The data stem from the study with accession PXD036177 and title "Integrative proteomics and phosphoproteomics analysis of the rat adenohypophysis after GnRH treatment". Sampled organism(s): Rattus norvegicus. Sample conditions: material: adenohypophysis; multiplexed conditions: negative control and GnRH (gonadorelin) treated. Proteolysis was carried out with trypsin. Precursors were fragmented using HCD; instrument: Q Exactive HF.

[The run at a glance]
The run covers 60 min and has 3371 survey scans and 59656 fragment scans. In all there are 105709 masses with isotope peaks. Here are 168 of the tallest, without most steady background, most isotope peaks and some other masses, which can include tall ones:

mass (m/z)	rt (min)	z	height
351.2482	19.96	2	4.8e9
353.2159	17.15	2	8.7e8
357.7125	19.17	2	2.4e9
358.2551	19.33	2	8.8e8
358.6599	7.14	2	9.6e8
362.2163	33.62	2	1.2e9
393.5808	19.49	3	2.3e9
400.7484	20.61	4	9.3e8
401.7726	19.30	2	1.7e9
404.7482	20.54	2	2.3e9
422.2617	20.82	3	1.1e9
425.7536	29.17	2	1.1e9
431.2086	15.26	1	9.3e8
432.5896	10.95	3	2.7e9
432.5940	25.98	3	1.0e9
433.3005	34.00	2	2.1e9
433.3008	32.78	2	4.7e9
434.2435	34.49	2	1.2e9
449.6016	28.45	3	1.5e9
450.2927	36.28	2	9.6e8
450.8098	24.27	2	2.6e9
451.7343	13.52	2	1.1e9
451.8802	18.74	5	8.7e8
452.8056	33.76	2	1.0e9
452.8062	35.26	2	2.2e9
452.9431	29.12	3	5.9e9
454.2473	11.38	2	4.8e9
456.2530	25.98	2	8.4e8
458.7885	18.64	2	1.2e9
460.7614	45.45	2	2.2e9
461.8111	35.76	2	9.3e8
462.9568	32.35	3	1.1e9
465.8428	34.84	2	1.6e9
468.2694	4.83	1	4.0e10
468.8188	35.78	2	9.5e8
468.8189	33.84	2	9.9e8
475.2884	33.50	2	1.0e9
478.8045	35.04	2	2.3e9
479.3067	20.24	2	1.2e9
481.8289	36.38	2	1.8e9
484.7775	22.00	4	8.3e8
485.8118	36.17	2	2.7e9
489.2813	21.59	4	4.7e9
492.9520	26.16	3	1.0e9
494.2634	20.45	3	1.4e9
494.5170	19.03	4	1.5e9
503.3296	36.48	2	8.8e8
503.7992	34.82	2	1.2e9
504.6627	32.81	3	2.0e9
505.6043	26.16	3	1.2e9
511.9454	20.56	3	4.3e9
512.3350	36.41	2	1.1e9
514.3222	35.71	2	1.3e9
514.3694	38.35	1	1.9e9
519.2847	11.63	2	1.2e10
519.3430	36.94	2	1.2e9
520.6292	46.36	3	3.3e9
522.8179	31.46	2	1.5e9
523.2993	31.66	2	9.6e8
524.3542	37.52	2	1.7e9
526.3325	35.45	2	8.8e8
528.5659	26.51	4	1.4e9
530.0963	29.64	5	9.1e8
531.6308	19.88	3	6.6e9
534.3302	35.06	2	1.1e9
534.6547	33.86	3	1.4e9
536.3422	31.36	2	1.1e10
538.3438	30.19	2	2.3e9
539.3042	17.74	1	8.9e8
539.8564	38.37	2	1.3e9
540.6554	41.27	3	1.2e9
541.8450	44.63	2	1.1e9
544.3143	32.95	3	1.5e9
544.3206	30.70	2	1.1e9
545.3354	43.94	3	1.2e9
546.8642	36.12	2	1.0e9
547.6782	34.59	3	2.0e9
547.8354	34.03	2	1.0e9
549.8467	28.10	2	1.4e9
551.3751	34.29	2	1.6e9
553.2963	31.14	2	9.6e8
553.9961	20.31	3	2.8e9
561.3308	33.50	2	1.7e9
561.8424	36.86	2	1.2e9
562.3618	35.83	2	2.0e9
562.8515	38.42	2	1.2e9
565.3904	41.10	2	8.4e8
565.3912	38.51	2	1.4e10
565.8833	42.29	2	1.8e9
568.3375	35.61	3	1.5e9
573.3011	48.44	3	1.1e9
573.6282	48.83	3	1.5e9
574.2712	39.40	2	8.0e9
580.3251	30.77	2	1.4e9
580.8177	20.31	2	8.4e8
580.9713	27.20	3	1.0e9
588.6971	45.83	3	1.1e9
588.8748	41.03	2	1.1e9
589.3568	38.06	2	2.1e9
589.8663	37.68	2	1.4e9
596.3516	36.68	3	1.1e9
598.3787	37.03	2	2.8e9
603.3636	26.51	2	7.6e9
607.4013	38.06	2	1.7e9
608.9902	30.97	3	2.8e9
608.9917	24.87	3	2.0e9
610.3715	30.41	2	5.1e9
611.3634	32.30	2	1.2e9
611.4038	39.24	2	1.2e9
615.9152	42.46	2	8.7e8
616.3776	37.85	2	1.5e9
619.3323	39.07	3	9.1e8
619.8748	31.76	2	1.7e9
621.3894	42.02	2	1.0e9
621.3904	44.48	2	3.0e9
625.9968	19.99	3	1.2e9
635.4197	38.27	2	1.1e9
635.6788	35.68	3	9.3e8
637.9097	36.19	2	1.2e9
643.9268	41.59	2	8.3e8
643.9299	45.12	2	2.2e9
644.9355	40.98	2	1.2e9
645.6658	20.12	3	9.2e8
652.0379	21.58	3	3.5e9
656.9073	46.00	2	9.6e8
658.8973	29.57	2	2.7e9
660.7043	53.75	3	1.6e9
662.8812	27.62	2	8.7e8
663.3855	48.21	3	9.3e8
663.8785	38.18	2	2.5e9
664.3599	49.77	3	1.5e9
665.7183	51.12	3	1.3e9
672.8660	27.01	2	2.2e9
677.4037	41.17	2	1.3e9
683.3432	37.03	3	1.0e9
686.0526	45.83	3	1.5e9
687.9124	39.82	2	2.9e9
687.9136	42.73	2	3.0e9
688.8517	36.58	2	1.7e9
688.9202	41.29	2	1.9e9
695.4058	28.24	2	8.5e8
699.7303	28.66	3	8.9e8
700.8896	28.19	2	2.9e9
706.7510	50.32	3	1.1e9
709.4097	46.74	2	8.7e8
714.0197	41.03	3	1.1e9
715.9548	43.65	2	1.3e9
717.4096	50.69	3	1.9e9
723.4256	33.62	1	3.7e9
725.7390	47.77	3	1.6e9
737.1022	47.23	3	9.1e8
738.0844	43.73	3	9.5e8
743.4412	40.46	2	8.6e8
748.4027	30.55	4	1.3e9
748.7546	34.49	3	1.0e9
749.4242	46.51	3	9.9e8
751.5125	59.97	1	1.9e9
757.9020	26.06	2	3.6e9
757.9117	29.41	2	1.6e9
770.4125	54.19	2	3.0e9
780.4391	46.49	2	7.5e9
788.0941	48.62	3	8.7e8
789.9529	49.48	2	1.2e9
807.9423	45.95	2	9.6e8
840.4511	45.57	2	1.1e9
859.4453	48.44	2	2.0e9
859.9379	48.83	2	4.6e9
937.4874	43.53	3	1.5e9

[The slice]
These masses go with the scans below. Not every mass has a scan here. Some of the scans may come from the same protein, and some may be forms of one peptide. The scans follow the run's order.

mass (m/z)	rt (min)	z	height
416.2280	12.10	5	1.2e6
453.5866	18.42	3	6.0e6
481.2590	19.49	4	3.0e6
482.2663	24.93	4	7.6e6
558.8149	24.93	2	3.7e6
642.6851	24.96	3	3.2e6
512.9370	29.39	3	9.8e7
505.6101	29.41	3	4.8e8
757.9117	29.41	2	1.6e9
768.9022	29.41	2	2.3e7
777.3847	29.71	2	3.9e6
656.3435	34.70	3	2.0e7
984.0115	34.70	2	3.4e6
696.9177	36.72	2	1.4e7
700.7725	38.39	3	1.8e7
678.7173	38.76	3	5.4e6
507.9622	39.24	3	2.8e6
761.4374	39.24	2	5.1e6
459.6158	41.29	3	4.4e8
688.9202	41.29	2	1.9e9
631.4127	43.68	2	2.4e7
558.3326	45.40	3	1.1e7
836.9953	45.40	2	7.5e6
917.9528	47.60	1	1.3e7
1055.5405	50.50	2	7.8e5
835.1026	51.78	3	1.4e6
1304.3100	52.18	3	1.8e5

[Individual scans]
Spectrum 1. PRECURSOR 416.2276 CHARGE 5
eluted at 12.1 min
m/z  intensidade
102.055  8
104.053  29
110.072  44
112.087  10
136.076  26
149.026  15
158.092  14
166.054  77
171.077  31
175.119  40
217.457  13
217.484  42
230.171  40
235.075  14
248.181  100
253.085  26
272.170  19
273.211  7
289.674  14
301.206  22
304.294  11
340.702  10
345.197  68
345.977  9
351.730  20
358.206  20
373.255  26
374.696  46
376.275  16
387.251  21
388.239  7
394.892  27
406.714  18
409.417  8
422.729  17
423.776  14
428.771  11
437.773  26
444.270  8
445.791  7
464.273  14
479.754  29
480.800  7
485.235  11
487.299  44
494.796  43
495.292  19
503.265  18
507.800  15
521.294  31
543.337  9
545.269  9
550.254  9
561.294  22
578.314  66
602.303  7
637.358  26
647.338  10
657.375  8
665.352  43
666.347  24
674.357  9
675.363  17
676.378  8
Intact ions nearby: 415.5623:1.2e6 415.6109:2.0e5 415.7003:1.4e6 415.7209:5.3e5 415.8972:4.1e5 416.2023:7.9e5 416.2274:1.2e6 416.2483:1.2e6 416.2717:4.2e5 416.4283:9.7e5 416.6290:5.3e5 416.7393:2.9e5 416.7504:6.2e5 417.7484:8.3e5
Peak identities: -
Leading candidate: none found

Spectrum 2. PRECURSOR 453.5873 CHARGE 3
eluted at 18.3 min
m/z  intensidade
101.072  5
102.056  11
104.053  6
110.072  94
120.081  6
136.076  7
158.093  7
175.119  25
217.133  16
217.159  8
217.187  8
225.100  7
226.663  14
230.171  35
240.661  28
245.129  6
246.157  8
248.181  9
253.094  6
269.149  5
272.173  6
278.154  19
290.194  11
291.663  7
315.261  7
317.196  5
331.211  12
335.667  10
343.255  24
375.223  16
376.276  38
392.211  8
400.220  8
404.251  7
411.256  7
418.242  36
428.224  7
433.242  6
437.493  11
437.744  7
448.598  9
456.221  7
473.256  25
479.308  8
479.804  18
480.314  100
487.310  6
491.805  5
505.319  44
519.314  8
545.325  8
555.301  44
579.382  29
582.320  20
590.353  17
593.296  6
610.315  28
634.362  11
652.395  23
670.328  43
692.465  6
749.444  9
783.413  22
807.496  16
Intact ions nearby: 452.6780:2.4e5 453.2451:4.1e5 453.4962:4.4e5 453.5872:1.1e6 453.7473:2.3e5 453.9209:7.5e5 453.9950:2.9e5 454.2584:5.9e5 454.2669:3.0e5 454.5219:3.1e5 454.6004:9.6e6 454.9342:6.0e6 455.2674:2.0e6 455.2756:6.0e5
Peak identities: y(1) +K[+229.1629] at 376.28 | y(2) +E at 505.32 | y(4) +PF at 749.44 | y(4)^2 at 375.22 | b(2) +[+229.1629]-EN at 473.26 | b(3) +H at 610.32 | y(2)-H2O at 487.31 | a(3) at 582.32 | imm. E at 102.06 | imm. H at 110.07 | imm. F at 120.08 | tag ion at 230.17
Leading candidate: [+229.1629]-ENHPFEK[+229.1629]
Conf.: secure, 99%

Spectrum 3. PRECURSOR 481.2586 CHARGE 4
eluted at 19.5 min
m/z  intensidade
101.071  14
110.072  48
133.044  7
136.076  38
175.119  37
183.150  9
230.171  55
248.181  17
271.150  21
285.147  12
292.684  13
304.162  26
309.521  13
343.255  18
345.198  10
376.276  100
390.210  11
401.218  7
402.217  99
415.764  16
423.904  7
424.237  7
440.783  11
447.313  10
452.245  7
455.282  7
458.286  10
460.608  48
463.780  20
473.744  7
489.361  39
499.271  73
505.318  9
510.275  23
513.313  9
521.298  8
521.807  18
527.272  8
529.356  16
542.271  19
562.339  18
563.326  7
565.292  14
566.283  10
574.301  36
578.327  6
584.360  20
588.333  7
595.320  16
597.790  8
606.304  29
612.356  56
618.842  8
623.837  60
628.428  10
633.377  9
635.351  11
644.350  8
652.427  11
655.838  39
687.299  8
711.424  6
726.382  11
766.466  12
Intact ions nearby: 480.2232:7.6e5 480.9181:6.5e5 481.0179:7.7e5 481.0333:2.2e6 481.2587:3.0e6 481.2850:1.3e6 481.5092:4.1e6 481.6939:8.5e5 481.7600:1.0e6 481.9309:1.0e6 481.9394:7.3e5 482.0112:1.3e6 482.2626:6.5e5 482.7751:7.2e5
Peak identities: y(1) +R at 175.12 | y(2) +E at 304.16 | y(7)^2 at 473.74 | y(8)^2 +H at 542.27 | y(9)^2 +Q at 606.30 | y(10)^2 +V at 655.84 | b(2) +[+229.1629]-GD at 402.22 | b(3) +P at 499.27 | b(4) +I at 612.36 | b(5) +V at 711.42 | y(6)-CH4SO at 726.38 | y(8)-CH4SO^2 at 510.28 | y(9)-CH4SO^2 at 574.30 | y(9)-NH3^2 at 597.79 | y(10)-CH4SO^2 at 623.84 | a(4) at 584.36 | int VQHR at 521.30 | imm. Q at 101.07 | imm. H at 110.07 | tag ion at 230.17
Leading candidate: [+229.1629]-GDPIVQHRPM[+15.9949]LEER
Conf.: secure, 99%

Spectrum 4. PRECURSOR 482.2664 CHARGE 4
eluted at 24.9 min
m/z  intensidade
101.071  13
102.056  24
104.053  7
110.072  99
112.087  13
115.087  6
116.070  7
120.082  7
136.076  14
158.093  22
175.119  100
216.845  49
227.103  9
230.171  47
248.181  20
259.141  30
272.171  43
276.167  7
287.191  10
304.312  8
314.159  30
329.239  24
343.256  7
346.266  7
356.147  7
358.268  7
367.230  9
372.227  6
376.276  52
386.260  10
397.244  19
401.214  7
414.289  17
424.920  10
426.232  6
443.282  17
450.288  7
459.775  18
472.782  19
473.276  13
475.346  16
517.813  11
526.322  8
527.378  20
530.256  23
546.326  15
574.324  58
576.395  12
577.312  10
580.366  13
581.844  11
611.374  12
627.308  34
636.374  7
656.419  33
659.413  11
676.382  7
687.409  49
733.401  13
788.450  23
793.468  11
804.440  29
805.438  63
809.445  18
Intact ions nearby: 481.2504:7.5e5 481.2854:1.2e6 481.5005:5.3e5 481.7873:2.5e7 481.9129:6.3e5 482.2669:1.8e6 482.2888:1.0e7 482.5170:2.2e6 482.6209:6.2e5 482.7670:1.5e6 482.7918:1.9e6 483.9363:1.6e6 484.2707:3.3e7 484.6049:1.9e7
Peak identities: y(1) +R at 175.12 | y(2) +P at 272.17 | y(3) +E at 401.21 | y(4) +E at 530.26 | y(5) +P at 627.31 | y(5)^2 at 314.16 | b(1) +[+229.1629]-L at 343.26 | b(2) +A at 414.29 | b(3) +L at 527.38 | b(4) +E at 656.42 | b(5) +H at 793.47 | b(5)^2 at 397.24 | b(7)^2 +IQ at 517.81 | b(8)^2 +Q at 581.84 | y(1)-NH3 at 158.09 | int PEE at 356.15 | imm. Q at 101.07 | imm. E at 102.06 | imm. H at 110.07 | imm. R-NH3 at 112.09 | tag ion at 230.17
Leading candidate: [+229.1629]-LALEHIQQHPEEPR
Conf.: secure, 99%

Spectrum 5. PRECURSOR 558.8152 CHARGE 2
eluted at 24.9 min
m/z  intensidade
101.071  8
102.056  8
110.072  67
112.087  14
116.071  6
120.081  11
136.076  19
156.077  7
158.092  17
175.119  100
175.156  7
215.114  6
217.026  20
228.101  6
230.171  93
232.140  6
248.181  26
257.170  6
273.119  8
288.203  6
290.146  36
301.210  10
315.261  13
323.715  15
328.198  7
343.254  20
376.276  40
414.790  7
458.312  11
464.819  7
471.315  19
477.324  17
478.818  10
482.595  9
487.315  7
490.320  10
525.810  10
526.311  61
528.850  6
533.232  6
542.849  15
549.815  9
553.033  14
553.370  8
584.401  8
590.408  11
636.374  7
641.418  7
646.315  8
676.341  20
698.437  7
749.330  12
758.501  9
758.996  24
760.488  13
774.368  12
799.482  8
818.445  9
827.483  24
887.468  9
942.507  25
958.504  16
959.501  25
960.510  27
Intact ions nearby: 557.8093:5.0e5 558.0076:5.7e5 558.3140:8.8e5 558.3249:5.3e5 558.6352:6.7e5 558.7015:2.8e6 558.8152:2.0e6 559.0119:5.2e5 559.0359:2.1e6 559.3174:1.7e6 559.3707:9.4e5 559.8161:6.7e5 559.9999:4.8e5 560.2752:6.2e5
Peak identities: y(1) +R at 175.12 | y(2) +D at 290.15 | y(5) +GGE at 533.23 | y(6) +L at 646.32 | y(7) +Q at 774.37 | b(1) +[+229.1629]-L at 343.25 | b(2) +Q at 471.32 | b(3) +L at 584.40 | b(4) +G at 641.42 | b(5) +G at 698.44 | b(6) +E at 827.48 | b(7) +D at 942.51 | y(1)-NH3 at 158.09 | y(2)-NH3 at 273.12 | a(1) at 315.26 | a(6) at 799.48 | precursor-H2O^2 at 549.82 | imm. Q at 101.07 | imm. E at 102.06 | imm. R-NH3 at 112.09 | tag ion at 230.17
Leading candidate: [+229.1629]-LQLGGEDR
Conf.: secure, 99%

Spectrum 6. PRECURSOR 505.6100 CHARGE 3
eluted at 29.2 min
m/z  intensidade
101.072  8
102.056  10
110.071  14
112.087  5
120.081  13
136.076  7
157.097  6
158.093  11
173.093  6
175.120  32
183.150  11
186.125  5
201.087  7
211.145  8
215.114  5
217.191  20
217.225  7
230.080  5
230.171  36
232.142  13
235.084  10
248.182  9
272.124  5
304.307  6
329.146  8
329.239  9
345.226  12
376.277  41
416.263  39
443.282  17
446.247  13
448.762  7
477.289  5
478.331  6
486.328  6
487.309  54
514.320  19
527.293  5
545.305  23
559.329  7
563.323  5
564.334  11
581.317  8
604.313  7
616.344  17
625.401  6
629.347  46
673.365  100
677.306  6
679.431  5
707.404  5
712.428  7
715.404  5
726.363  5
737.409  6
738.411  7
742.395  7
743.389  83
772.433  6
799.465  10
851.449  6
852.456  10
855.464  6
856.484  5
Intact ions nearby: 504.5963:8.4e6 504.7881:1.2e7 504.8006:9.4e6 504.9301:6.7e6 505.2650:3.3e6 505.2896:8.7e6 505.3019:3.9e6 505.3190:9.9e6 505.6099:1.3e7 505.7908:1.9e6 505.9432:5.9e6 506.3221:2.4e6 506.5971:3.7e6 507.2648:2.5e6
Peak identities: y(1) +R at 175.12 | y(2) +G at 232.14 | y(3) +L at 345.23 | y(4) +A at 416.26 | y(5) +E at 545.31 | y(6) +A at 616.34 | y(7) +G at 673.37 | y(8) +V at 772.43 | b(1) +[+229.1629]-V at 329.24 | b(2) +N at 443.28 | b(3) +A at 514.32 | b(4) +D at 629.35 | b(5) +N at 743.39 | y(1)-NH3 at 158.09 | y(2)-NH3 at 215.11 | y(5)-H2O at 527.29 | b(5)-NH3 at 726.36 | a(3) at 486.33 | int VG at 157.10 | int AE-CO at 173.09 | int AE at 201.09 | int DN at 230.08 | int AEA at 272.12 | int DNV at 329.15 | imm. E at 102.06 | imm. R-NH3 at 112.09 | tag ion at 230.17
Leading candidate: [+229.1629]-VNADNVGAEALGR
Conf.: secure, 99%

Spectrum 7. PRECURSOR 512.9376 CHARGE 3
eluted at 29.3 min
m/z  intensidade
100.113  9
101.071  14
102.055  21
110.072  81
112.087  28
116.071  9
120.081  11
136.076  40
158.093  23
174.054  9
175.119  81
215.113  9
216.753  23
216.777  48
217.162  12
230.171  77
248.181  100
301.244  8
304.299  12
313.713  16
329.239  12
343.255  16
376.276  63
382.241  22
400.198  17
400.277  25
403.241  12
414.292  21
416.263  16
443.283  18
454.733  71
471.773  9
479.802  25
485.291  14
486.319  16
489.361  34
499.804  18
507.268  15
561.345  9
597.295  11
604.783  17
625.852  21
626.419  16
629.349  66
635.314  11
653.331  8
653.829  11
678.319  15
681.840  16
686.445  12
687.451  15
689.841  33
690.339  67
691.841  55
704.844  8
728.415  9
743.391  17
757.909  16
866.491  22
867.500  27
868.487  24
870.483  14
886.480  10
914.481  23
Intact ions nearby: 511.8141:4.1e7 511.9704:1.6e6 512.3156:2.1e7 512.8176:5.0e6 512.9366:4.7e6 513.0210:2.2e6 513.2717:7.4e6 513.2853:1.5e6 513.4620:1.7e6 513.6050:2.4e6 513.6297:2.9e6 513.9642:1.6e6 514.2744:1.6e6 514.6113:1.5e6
Relative to scan 6, the neutral mass is about 21.98 Da heavier. Recurring here: that scan's b(1), b(2), b(4), b(5), y(1) and y(4).
Peak identities: y(1) +R at 175.12 | y(4) +ALG at 416.26 | y(9)^2 at 454.73 | y(12)^2 +NAD at 604.78 | b(1) +[+229.1629]-V at 329.24 | b(2) +N at 443.28 | b(4) +AD at 629.35 | b(5) +N at 743.39 | y(1)-NH3 at 158.09 | y(2)-NH3 at 215.11 | y(7)-NH3 at 678.32 | a(1) at 301.24 | imm. R-NH3 at 112.09 | tag ion at 230.17
Leading candidate: [+229.1629]-VNADNVGAEALGR + a sodium ion in place of a proton (+21.982 Da) (site open)
Conf.: probable, 90%

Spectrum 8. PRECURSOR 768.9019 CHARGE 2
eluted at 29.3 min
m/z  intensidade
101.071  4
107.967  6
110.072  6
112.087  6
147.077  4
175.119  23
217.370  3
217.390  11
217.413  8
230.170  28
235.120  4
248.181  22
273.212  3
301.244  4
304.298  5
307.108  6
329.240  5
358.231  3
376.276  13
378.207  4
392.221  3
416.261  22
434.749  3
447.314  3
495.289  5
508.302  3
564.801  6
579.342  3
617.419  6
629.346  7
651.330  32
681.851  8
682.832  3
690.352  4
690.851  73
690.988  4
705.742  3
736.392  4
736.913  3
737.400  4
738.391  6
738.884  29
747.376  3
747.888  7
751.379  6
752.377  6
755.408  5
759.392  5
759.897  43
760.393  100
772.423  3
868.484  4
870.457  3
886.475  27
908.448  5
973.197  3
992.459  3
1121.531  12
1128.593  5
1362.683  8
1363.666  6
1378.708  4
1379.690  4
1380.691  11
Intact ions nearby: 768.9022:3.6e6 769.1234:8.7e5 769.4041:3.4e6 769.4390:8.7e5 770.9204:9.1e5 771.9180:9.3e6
Peak identities: y(1) +R at 175.12 | y(4) +ALG at 416.26 | y(8) at 772.42 | y(9) +N at 886.48 | b(1) +[+229.1629]-V at 329.24 | b(4) +NAD[+21.9819] at 651.33 | b(9) at 1121.53 | b(12) +ALG at 1362.68 | y(8)-NH3 at 755.41 | y(8)-NH3^2 at 378.21 | a(1) at 301.24 | precursor-H2O^2 at 759.90 | precursor-NH3^2 at 760.39 | imm. R-NH3 at 112.09 | tag ion at 230.17
Leading candidate: [+229.1629]-VNADNVGAEALGR, carrying a sodium ion in place of a proton (+21.982 Da) at an undetermined site
Conf.: outside chance, 30%
Other possibilities: something else, favoured, 70%

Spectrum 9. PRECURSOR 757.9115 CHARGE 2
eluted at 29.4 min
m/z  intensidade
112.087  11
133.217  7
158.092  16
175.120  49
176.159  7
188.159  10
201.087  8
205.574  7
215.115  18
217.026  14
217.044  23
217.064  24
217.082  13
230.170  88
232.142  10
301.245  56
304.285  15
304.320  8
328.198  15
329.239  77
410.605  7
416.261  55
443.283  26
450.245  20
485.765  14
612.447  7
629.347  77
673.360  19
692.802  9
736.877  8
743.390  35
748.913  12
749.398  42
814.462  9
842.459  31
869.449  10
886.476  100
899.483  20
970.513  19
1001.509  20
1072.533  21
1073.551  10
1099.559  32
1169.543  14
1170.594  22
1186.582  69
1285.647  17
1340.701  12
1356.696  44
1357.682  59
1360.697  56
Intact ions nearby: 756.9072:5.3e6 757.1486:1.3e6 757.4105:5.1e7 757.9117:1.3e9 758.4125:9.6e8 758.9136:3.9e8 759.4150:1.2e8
Same neutral mass as scan 6, at another charge and at about the same time. The peaks in common include that scan's b(1), b(2), b(4), b(5), y(1), y(2), y(4) and y(7).
Peak identities: y(1) +R at 175.12 | y(2) +G at 232.14 | y(4) +AL at 416.26 | y(7) +GAE at 673.36 | y(9) +NV at 886.48 | y(10) +D at 1001.51 | y(11) +A at 1072.53 | y(12) +N at 1186.58 | b(1) +[+229.1629]-V at 329.24 | b(2) +N at 443.28 | b(4) +AD at 629.35 | b(5) +N at 743.39 | b(6) +V at 842.46 | b(7) +G at 899.48 | b(8) +A at 970.51 | b(9) +E at 1099.56 | b(10) +A at 1170.59 | b(12) +LG at 1340.70 | y(1)-NH3 at 158.09 | y(2)-NH3 at 215.12 | y(3)-NH3 at 328.20 | y(9)-NH3 at 869.45 | a(1) at 301.25 | a(6) at 814.46 | precursor-H2O^2 at 748.91 | precursor-NH3^2 at 749.40 | int AE at 201.09 | imm. R-NH3 at 112.09 | tag ion at 230.17
Leading candidate: [+229.1629]-VNADNVGAEALGR
Conf.: secure, 99%

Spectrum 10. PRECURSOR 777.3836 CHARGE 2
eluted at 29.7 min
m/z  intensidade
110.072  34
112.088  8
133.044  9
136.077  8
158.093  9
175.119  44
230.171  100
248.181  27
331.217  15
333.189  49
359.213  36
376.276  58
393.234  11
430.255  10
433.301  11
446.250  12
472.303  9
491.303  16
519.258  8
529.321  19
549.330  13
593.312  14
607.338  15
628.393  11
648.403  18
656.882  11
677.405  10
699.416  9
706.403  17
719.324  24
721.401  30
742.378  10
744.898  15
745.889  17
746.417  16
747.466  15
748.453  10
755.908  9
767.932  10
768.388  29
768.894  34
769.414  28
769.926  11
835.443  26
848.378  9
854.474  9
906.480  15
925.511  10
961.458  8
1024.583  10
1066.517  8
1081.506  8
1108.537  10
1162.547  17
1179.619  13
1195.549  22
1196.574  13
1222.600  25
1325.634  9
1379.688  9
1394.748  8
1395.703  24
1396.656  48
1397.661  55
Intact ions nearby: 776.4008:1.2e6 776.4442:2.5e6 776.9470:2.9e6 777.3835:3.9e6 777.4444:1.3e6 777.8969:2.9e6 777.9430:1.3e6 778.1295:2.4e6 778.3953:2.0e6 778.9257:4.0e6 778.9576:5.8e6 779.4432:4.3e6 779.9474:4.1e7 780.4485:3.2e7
Peak identities: y(1) +R at 175.12 | y(6) at 719.32 | y(7) +E at 848.38 | y(8) +L at 961.46 | y(9) +F at 1108.54 | y(10) +S at 1195.55 | b(1) +[+229.1629]-E at 359.21 | b(2) +S at 446.25 | b(3) +F at 593.31 | b(4) +L at 706.40 | b(5) +E at 835.44 | b(6) +A at 906.48 | b(7) +C[+57.0215] at 1066.52 | y(1)-NH3 at 158.09 | a(1) at 331.22 | precursor-H2O^2 at 768.39 | imm. R-NH3 at 112.09 | imm. C(cam) at 133.04 | tag ion at 230.17 | precursor-H2O^2 13C at 768.89
Leading candidate: [+229.1629]-ESFLEAC[+57.0215]QNAR
Conf.: secure, 99%
Further peaks fit a co-eluting peptide: [+229.1629]-YGVVVC[+57.0215]EADTGR, charge 2, m/z 777.89; its peaks: y(3) at 333.19 | b(3) at 549.33 | b(5) at 747.47 | b(9) at 1222.60

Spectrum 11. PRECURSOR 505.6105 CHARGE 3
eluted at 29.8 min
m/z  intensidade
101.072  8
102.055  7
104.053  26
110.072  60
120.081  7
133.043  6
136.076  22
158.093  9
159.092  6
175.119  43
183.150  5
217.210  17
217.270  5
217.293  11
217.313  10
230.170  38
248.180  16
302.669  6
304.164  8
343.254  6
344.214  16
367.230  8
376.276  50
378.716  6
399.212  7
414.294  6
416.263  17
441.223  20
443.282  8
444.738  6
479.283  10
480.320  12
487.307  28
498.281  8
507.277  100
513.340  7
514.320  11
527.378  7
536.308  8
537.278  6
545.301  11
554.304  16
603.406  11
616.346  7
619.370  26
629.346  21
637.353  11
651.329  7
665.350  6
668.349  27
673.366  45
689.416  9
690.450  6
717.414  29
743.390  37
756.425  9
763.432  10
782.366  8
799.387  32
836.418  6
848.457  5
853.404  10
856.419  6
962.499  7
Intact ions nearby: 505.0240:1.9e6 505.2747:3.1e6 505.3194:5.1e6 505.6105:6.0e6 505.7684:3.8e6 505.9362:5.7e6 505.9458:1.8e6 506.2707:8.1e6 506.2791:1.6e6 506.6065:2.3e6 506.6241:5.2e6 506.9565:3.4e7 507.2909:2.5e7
The same neutral mass as scan 9, at another charge and at about the same time. The peaks in common include that scan's b(2), b(4), b(5), y(1), y(4) and y(7).
Peak identities: y(1) +R at 175.12 | y(4) +ALG at 416.26 | y(5) +E at 545.30 | y(6) +A at 616.35 | y(7) +G at 673.37 | b(2) +[+229.1629]-VN at 443.28 | b(3) +A at 514.32 | b(4) +D at 629.35 | b(5) +N at 743.39 | y(1)-NH3 at 158.09 | imm. E at 102.06 | tag ion at 230.17
Leading candidate: [+229.1629]-VNADNVGAEALGR
Conf.: secure, 98%
Further peaks fit a co-eluting peptide: [+229.1629]-NYPIMNLHER, charge 3, m/z 505.94; its peaks: y(2) at 304.16 | y(3) at 441.22 | b(2) at 507.28 | y(4) at 554.30 | y(5) at 668.35 | b(4) at 717.41 | y(6) at 799.39 | b(5) at 848.46 | b(6) at 962.50

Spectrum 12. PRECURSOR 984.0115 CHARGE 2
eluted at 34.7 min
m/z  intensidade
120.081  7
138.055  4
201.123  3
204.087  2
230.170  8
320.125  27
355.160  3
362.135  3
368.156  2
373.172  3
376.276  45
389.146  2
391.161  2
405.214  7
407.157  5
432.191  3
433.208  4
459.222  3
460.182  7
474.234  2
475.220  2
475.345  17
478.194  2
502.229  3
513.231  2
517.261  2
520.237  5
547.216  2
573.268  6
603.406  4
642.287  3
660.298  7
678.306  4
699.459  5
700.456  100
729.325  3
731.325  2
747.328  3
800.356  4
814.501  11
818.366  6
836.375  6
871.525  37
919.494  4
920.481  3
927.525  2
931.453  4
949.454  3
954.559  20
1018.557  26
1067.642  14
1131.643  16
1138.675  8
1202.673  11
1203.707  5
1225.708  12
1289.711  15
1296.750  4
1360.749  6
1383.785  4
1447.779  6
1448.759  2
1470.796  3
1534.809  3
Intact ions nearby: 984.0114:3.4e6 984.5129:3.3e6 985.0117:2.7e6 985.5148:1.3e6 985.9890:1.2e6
Peak identities: y(1) +K[+229.1629] at 376.28 | y(2) +V at 475.35 | y(3) +Q at 603.41 | y(4) +P at 700.46 | y(5) +N at 814.50 | y(6) +G at 871.53 | y(7) +M[+15.9949] at 1018.56 | y(8) +I at 1131.64 | y(9) +A at 1202.67 | y(10) +S at 1289.71 | y(11) +A at 1360.75 | y(12) +S at 1447.78 | y(13) +S at 1534.81 | b(3) +FGD at 320.13 | b(4) +L at 433.21 | b(5) +S at 520.24 | b(7) +SA at 678.31 | b(9) +SA at 836.38 | b(10) +I at 949.45 | y(7)-CH4SO at 954.56 | y(8)-CH4SO at 1067.64 | y(9)-CH4SO at 1138.68 | y(10)-CH4SO at 1225.71 | y(11)-CH4SO at 1296.75 | y(12)-CH4SO at 1383.79 | b(5)-H2O at 502.23 | b(7)-H2O at 660.30 | b(8)-H2O at 747.33 | b(9)-H2O at 818.37 | b(10)-H2O at 931.45 | a(4) at 405.21 | int LS at 201.12 | int GDLS at 373.17 | int IM[+15.9949]GN at 432.19 | imm. F at 120.08 | tag ion at 230.17
Leading candidate: FGDLSSASAIM[+15.9949]GNPQVK[+229.1629]
Conf.: secure, 99%

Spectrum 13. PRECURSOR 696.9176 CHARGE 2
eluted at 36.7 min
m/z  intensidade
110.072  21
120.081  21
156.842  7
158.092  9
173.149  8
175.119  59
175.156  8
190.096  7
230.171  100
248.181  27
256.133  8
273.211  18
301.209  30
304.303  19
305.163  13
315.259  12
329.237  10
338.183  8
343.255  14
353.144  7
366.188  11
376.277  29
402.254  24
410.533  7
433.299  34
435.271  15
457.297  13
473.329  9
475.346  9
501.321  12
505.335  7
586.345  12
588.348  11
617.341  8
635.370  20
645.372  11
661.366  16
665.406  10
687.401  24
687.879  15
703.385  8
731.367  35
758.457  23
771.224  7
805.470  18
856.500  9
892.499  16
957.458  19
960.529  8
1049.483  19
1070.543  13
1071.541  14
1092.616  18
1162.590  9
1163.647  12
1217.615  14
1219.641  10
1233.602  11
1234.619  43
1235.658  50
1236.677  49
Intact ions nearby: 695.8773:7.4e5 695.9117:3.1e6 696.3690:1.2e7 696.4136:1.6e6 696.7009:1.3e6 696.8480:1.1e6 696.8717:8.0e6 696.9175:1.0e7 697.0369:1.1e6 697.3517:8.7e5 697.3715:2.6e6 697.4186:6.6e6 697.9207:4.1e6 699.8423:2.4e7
Peak identities: y(1) +K[+229.1629] at 376.28 | y(2) +G at 433.30 | y(3) +W[+15.9949] at 635.37 | y(5) +GL at 805.47 | y(6) +S at 892.50 | y(8) +TV at 1092.62 | b(1) +[+229.1629]-A at 301.21 | b(2) +T at 402.25 | b(3) +V at 501.32 | b(4) +S at 588.35 | b(5) +G at 645.37 | b(6) +L at 758.46 | b(7) +W[+15.9949] at 960.53 | a(1) at 273.21 | a(3) at 473.33 | tag ion at 230.17
Leading candidate: [+229.1629]-ATVSGLW[+15.9949]GK[+229.1629]
Conf.: probable, 90%

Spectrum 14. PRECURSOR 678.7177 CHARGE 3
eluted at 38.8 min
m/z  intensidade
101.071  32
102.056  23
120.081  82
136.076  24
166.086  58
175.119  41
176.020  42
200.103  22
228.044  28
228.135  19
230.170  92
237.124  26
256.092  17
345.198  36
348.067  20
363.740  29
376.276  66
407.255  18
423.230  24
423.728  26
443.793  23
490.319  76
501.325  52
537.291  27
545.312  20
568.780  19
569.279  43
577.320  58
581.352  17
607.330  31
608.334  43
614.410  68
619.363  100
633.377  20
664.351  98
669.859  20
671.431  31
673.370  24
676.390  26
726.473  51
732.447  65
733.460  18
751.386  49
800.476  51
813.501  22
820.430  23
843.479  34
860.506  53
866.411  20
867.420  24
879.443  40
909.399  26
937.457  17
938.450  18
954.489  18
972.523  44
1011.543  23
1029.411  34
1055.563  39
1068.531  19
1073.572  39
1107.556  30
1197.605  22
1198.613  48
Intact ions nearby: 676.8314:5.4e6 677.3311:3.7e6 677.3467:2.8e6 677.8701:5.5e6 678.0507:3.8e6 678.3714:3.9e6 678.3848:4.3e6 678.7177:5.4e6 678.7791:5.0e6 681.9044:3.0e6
Peak identities: y(1) +K[+229.1629] at 376.28 | y(2) +N at 490.32 | y(3) +E at 619.36 | y(4) +L at 732.45 | y(5) +Q at 860.51 | b(3) +[+229.1629]-TAV at 501.33 | b(4) +L at 614.41 | b(5) +G at 671.43 | b(6) +E at 800.48 | b(8) +GD at 972.52 | b(9) +T at 1073.57 | y(5)-NH3 at 843.48 | b(9)-H2O at 1055.56 | imm. Q at 101.07 | imm. E at 102.06 | tag ion at 230.17
Leading candidate: [+229.1629]-TAVLGEGDTVQLENK[+229.1629] isolated at M+2
Conf.: secure, 99%

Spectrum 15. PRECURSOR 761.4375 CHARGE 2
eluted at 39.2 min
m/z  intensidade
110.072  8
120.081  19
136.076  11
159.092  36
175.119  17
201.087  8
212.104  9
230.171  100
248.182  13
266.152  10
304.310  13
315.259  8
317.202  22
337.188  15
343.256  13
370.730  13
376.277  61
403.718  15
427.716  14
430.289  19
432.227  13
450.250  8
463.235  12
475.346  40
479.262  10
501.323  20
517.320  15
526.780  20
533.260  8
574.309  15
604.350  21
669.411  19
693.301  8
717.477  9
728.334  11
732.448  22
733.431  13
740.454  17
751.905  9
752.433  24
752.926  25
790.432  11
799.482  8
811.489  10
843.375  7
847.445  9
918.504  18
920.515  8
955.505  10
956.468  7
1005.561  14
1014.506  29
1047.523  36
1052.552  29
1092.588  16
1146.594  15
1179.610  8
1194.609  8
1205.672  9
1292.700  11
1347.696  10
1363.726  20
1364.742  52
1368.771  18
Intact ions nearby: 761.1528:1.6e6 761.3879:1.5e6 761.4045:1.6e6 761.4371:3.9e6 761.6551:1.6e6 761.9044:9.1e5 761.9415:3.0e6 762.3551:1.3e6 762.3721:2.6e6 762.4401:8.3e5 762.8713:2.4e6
Peak identities: y(1) +K[+229.1629] at 376.28 | y(2) +V at 475.35 | y(5) +GAE at 732.45 | y(7) +SW at 1005.56 | y(8) +S at 1092.59 | y(9) +L at 1205.67 | b(1) +[+229.1629]-S at 317.20 | b(2) +L at 430.29 | b(3) +S at 517.32 | b(4) +S at 604.35 | b(5) +W at 790.43 | b(6) +G at 847.45 | b(7) +A at 918.50 | b(8) +E at 1047.52 | b(9) +V at 1146.59 | precursor-H2O^2 at 752.43 | precursor-NH3^2 at 752.93 | imm. W at 159.09 | tag ion at 230.17
Leading candidate: [+229.1629]-SLSSWGAEVK[+229.1629]
Conf.: secure, 99%

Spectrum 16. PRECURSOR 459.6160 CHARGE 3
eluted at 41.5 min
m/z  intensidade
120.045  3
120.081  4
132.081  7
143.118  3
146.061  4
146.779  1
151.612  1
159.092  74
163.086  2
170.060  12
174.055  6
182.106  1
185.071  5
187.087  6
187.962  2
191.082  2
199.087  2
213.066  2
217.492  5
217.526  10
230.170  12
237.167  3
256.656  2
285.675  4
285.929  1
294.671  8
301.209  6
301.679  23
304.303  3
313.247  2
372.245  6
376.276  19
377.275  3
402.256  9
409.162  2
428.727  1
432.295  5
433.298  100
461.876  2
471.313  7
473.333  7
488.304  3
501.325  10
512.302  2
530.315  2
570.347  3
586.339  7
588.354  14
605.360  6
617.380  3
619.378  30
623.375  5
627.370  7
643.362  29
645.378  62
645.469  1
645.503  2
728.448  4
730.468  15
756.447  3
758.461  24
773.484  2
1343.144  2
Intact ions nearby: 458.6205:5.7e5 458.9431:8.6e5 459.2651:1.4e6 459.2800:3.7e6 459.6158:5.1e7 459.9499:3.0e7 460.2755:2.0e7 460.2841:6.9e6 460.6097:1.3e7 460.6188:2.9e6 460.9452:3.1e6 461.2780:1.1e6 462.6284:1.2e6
Against scan 13, the neutral mass is about 15.99 Da lighter. Recurring here: scan 13's b(1), b(2), b(3), b(4), b(5), b(6), y(1) and y(2). Shifted by that mass: scan 13's y(3) to 619.38.
Peak identities: y(1) +K[+229.1629] at 376.28 | y(2) +G at 433.30 | y(3) +W at 619.38 | b(1) +[+229.1629]-A at 301.21 | b(2) +T at 402.26 | b(3) +V at 501.33 | b(4) +S at 588.35 | b(5) +G at 645.38 | b(6) +L at 758.46 | y(3)-NH3^2 at 301.68 | b(4)-H2O at 570.35 | b(5)-H2O at 627.37 | a(3) at 473.33 | a(5) at 617.38 | a(6) at 730.47 | imm. W at 159.09 | tag ion at 230.17
Leading candidate: [+229.1629]-ATVSGLWGK[+229.1629]
Conf.: secure, 99%

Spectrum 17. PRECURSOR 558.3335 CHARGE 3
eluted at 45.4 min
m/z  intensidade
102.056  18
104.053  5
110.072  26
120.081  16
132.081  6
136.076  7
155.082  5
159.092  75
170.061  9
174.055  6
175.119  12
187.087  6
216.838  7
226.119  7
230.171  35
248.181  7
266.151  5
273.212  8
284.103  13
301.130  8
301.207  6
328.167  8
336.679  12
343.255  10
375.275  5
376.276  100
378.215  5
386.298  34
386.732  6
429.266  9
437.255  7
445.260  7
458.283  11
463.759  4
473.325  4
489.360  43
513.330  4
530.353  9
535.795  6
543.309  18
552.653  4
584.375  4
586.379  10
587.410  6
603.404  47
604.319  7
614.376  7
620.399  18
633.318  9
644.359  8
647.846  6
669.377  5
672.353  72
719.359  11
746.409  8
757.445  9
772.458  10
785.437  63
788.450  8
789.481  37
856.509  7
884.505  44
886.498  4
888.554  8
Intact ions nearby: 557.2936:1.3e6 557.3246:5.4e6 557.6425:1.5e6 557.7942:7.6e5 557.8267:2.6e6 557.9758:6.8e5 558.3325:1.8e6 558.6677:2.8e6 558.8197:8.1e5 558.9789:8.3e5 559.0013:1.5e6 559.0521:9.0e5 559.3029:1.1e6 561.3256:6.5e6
Peak identities: y(1) +K[+229.1629] at 376.28 | y(2) +I at 489.36 | y(3) +N at 603.40 | y(4) +W at 789.48 | y(5) +V at 888.55 | b(1) +[+229.1629]-A at 301.21 | b(2) +Q at 429.27 | b(3) +N at 543.31 | b(4) +E at 672.35 | b(5) +L at 785.44 | b(6) +V at 884.51 | y(3)-NH3 at 586.38 | y(4)-NH3 at 772.46 | y(4)-NH3^2 at 386.73 | a(1) at 273.21 | a(4) at 644.36 | a(5) at 757.45 | a(6) at 856.51 | precursor-NH3^3 at 552.65 | int WN at 301.13 | imm. E at 102.06 | imm. W at 159.09 | tag ion at 230.17
Leading candidate: [+229.1629]-AQNELVWNIK[+229.1629]
Conf.: secure, 99%

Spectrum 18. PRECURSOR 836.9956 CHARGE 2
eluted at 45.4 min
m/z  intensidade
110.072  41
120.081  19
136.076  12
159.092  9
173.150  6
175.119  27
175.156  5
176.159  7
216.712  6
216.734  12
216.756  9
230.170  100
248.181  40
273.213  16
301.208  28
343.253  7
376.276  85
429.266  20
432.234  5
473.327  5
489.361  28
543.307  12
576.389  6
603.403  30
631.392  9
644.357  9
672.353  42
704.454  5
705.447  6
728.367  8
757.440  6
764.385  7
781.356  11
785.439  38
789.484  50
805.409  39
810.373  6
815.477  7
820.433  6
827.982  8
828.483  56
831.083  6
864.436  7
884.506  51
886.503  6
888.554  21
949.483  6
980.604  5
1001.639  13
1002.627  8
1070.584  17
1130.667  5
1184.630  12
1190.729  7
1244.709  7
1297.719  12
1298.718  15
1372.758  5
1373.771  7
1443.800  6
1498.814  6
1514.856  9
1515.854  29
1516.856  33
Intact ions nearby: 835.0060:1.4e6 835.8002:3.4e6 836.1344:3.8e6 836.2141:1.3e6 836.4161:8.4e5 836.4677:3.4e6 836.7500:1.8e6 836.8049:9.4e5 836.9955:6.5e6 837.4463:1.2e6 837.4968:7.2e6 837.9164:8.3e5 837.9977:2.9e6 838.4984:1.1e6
The same neutral mass as scan 17, at another charge and at about the same time. Shared peaks include that scan's b(4), b(5), b(6), y(1), y(2), y(3), y(4) and y(5).
Peak identities: y(1) +K[+229.1629] at 376.28 | y(2) +I at 489.36 | y(3) +N at 603.40 | y(4) +W at 789.48 | y(5) +V at 888.55 | y(6) +L at 1001.64 | y(7) +E at 1130.67 | y(8) +N at 1244.71 | b(1) +[+229.1629]-A at 301.21 | b(2) +Q at 429.27 | b(3) +N at 543.31 | b(4) +E at 672.35 | b(5) +L at 785.44 | b(6) +V at 884.51 | b(7) +W at 1070.58 | b(8) +N at 1184.63 | b(9) +I at 1297.72 | a(1) at 273.21 | a(4) at 644.36 | a(5) at 757.44 | precursor-H2O^2 at 827.98 | precursor-NH3^2 at 828.48 | imm. W at 159.09 | tag ion at 230.17 | b(9) 13C at 1298.72
Leading candidate: [+229.1629]-AQNELVWNIK[+229.1629]
Conf.: secure, 99%

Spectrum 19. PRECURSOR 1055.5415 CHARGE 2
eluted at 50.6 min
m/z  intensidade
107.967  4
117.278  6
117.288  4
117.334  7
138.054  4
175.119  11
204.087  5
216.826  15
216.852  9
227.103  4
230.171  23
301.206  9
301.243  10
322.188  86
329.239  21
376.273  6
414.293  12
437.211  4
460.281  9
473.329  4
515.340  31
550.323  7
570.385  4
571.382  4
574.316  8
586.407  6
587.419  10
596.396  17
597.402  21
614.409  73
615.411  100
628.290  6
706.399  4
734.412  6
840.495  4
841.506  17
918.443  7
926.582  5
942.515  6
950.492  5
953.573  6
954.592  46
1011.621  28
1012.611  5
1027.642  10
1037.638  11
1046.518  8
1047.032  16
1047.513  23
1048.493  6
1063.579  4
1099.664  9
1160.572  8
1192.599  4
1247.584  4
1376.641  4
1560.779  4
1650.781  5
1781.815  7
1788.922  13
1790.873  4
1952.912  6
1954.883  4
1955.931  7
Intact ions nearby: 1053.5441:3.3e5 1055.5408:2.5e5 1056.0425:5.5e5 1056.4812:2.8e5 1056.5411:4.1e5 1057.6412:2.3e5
Peak identities: y(1) +R at 175.12 | y(2) +F at 322.19 | y(3) +D at 437.21 | y(6) +AIL at 734.41 | y(8) +SE at 950.49 | y(9) +I at 1063.58 | y(10) +E at 1192.60 | y(14) at 1650.78 | y(15) +M at 1781.82 | b(1) +[+229.1629]-V at 329.24 | b(2) +M at 460.28 | b(3) +N at 574.32 | b(6) +TNE at 918.44 | b(7) +E at 1047.51 | b(8) +I at 1160.57 | b(9) +S at 1247.58 | b(10) +E at 1376.64 | b(12) +AI at 1560.78 | b(14) +LD at 1788.92 | a(1) at 301.24 | precursor-H2O^2 at 1046.52 | precursor-NH3^2 at 1047.03 | tag ion at 230.17
Leading candidate: [+229.1629]-VMNTNEEISEAILDFR
Conf.: secure, 99%

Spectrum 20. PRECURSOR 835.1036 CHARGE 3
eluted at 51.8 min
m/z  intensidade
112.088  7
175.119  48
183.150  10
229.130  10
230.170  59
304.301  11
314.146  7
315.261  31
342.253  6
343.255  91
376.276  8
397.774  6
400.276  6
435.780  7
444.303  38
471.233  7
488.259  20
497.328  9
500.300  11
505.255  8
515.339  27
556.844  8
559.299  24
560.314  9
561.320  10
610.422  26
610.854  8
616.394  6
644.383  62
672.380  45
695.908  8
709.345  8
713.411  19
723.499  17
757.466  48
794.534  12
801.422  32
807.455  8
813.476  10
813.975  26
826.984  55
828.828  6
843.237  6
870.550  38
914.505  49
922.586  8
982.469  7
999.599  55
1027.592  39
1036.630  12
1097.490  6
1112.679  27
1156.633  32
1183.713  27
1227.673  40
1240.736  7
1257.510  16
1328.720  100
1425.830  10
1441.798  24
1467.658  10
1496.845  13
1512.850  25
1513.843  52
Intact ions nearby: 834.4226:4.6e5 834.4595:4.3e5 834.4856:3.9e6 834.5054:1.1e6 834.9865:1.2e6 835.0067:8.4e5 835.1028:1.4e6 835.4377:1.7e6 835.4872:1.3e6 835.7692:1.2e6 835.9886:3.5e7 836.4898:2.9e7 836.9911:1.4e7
Peak identities: y(1) +R at 175.12 | y(4) +GIC[+57.0215] at 505.26 | y(6) +GF at 709.35 | y(8) +C[+57.0215]L at 982.47 | y(9) +D at 1097.49 | y(10) +C[+57.0215] at 1257.51 | y(12) +PI at 1467.66 | b(3) +[+229.1629]-GPI at 497.33 | b(4) +L at 610.42 | b(5) +L at 723.50 | b(6) +A at 794.53 | b(7) +Q at 922.59 | b(8) +N at 1036.63 | imm. R-NH3 at 112.09 | tag ion at 230.17
Leading candidate: [+229.1629]-GPILLAQNPIC[+57.0215]DC[+57.0215]LGFGIC[+57.0215]R
Conf.: probable, 90%

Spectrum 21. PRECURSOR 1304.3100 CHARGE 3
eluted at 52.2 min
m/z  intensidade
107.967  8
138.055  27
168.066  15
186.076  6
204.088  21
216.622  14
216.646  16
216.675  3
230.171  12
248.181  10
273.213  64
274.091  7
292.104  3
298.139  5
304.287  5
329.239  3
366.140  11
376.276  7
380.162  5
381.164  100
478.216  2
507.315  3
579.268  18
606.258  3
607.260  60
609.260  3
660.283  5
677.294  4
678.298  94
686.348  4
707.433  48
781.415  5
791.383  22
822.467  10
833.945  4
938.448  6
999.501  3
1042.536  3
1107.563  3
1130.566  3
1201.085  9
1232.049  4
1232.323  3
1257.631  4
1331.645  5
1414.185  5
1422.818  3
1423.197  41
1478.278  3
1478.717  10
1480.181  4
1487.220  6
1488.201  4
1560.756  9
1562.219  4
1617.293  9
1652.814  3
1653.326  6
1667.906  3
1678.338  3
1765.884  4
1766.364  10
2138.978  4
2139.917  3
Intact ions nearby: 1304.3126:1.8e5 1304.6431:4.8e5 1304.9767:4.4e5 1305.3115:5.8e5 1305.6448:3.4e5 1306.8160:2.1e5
Peak identities: -
Leading candidate: no confident match

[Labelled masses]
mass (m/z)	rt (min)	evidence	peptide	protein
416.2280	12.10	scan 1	not assigned	-
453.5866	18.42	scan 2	[+229.1629]-ENHPFEK[+229.1629]	Utp14a
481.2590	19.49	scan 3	[+229.1629]-GDPIVQHRPM[+15.9949]LEER	Stat3
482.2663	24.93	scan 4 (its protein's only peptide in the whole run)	[+229.1629]-LALEHIQQHPEEPR	Lyset (rests on one peptide)
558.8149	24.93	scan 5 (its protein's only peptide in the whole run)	[+229.1629]-LQLGGEDR	Sema4c (rests on one peptide)
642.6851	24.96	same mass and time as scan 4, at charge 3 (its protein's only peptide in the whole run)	[+229.1629]-LALEHIQQHPEEPR	Lyset (rests on one peptide)
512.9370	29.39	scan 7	[+229.1629]-VNADNVGAEALGR with a sodium ion in place of a proton (+21.982 Da) (unlocalised)	Hemoglobin subunit beta-2 (P11517) (or a close relative)
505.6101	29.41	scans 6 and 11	[+229.1629]-VNADNVGAEALGR	Hemoglobin subunit beta-2 (P11517) (or a close relative)
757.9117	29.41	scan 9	[+229.1629]-VNADNVGAEALGR	Hemoglobin subunit beta-2 (P11517) (or a close relative)
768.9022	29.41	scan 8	[+229.1629]-VNADNVGAEALGR plus a sodium ion in place of a proton (+21.982 Da), site not determined (only a guess)	Hemoglobin subunit beta-2 (P11517) (or a close relative), if the peptide is right
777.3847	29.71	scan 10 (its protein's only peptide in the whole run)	[+229.1629]-ESFLEAC[+57.0215]QNAR	Sqle (rests on one peptide)
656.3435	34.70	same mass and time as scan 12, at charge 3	FGDLSSASAIM[+15.9949]GNPQVK[+229.1629]	Hemoglobin subunit beta-2 (P11517) (or a close relative)
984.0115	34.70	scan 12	FGDLSSASAIM[+15.9949]GNPQVK[+229.1629]	Hemoglobin subunit beta-2 (P11517) (or a close relative)
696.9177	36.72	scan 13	[+229.1629]-ATVSGLW[+15.9949]GK[+229.1629]	Hemoglobin subunit beta-2 (P11517) (or a close relative)
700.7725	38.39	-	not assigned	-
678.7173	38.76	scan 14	[+229.1629]-TAVLGEGDTVQLENK[+229.1629] isolated at M+2	Pir
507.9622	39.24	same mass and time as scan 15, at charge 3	[+229.1629]-SLSSWGAEVK[+229.1629]	Parp1
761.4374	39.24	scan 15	[+229.1629]-SLSSWGAEVK[+229.1629]	Parp1
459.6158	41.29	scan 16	[+229.1629]-ATVSGLWGK[+229.1629]	Hemoglobin subunit beta-2 (P11517) (or a close relative)
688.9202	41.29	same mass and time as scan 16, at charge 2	[+229.1629]-ATVSGLWGK[+229.1629]	Hemoglobin subunit beta-2 (P11517) (or a close relative)
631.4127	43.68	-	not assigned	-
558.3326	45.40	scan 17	[+229.1629]-AQNELVWNIK[+229.1629]	Parp1
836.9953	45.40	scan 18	[+229.1629]-AQNELVWNIK[+229.1629]	Parp1
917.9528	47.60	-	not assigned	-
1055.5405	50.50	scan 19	[+229.1629]-VMNTNEEISEAILDFR	Pir
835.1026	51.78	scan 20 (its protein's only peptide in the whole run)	[+229.1629]-GPILLAQNPIC[+57.0215]DC[+57.0215]LGFGIC[+57.0215]R	Nol9 (rests on one peptide)
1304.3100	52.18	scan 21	not assigned	-

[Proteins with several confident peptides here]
- Scans 6, 7, 9, 11, 12, 13 and 16: 3 peptides of Hemoglobin subunit beta-2 (P11517). These scans cover residues 10-31 and 46-62 of its 147 residues. Scan 8 may belong here too.
- Scans 14 and 19: 2 peptides of Pirin (Pir, Q5M827). These scans cover residues 217-231 and 257-272 of its 291 residues.
- Scans 15, 17 and 18: 2 peptides of Poly [ADP-ribose] polymerase 1 (Parp1, P27008). These scans cover residues 241-250 and 478-487 of its 1014 residues.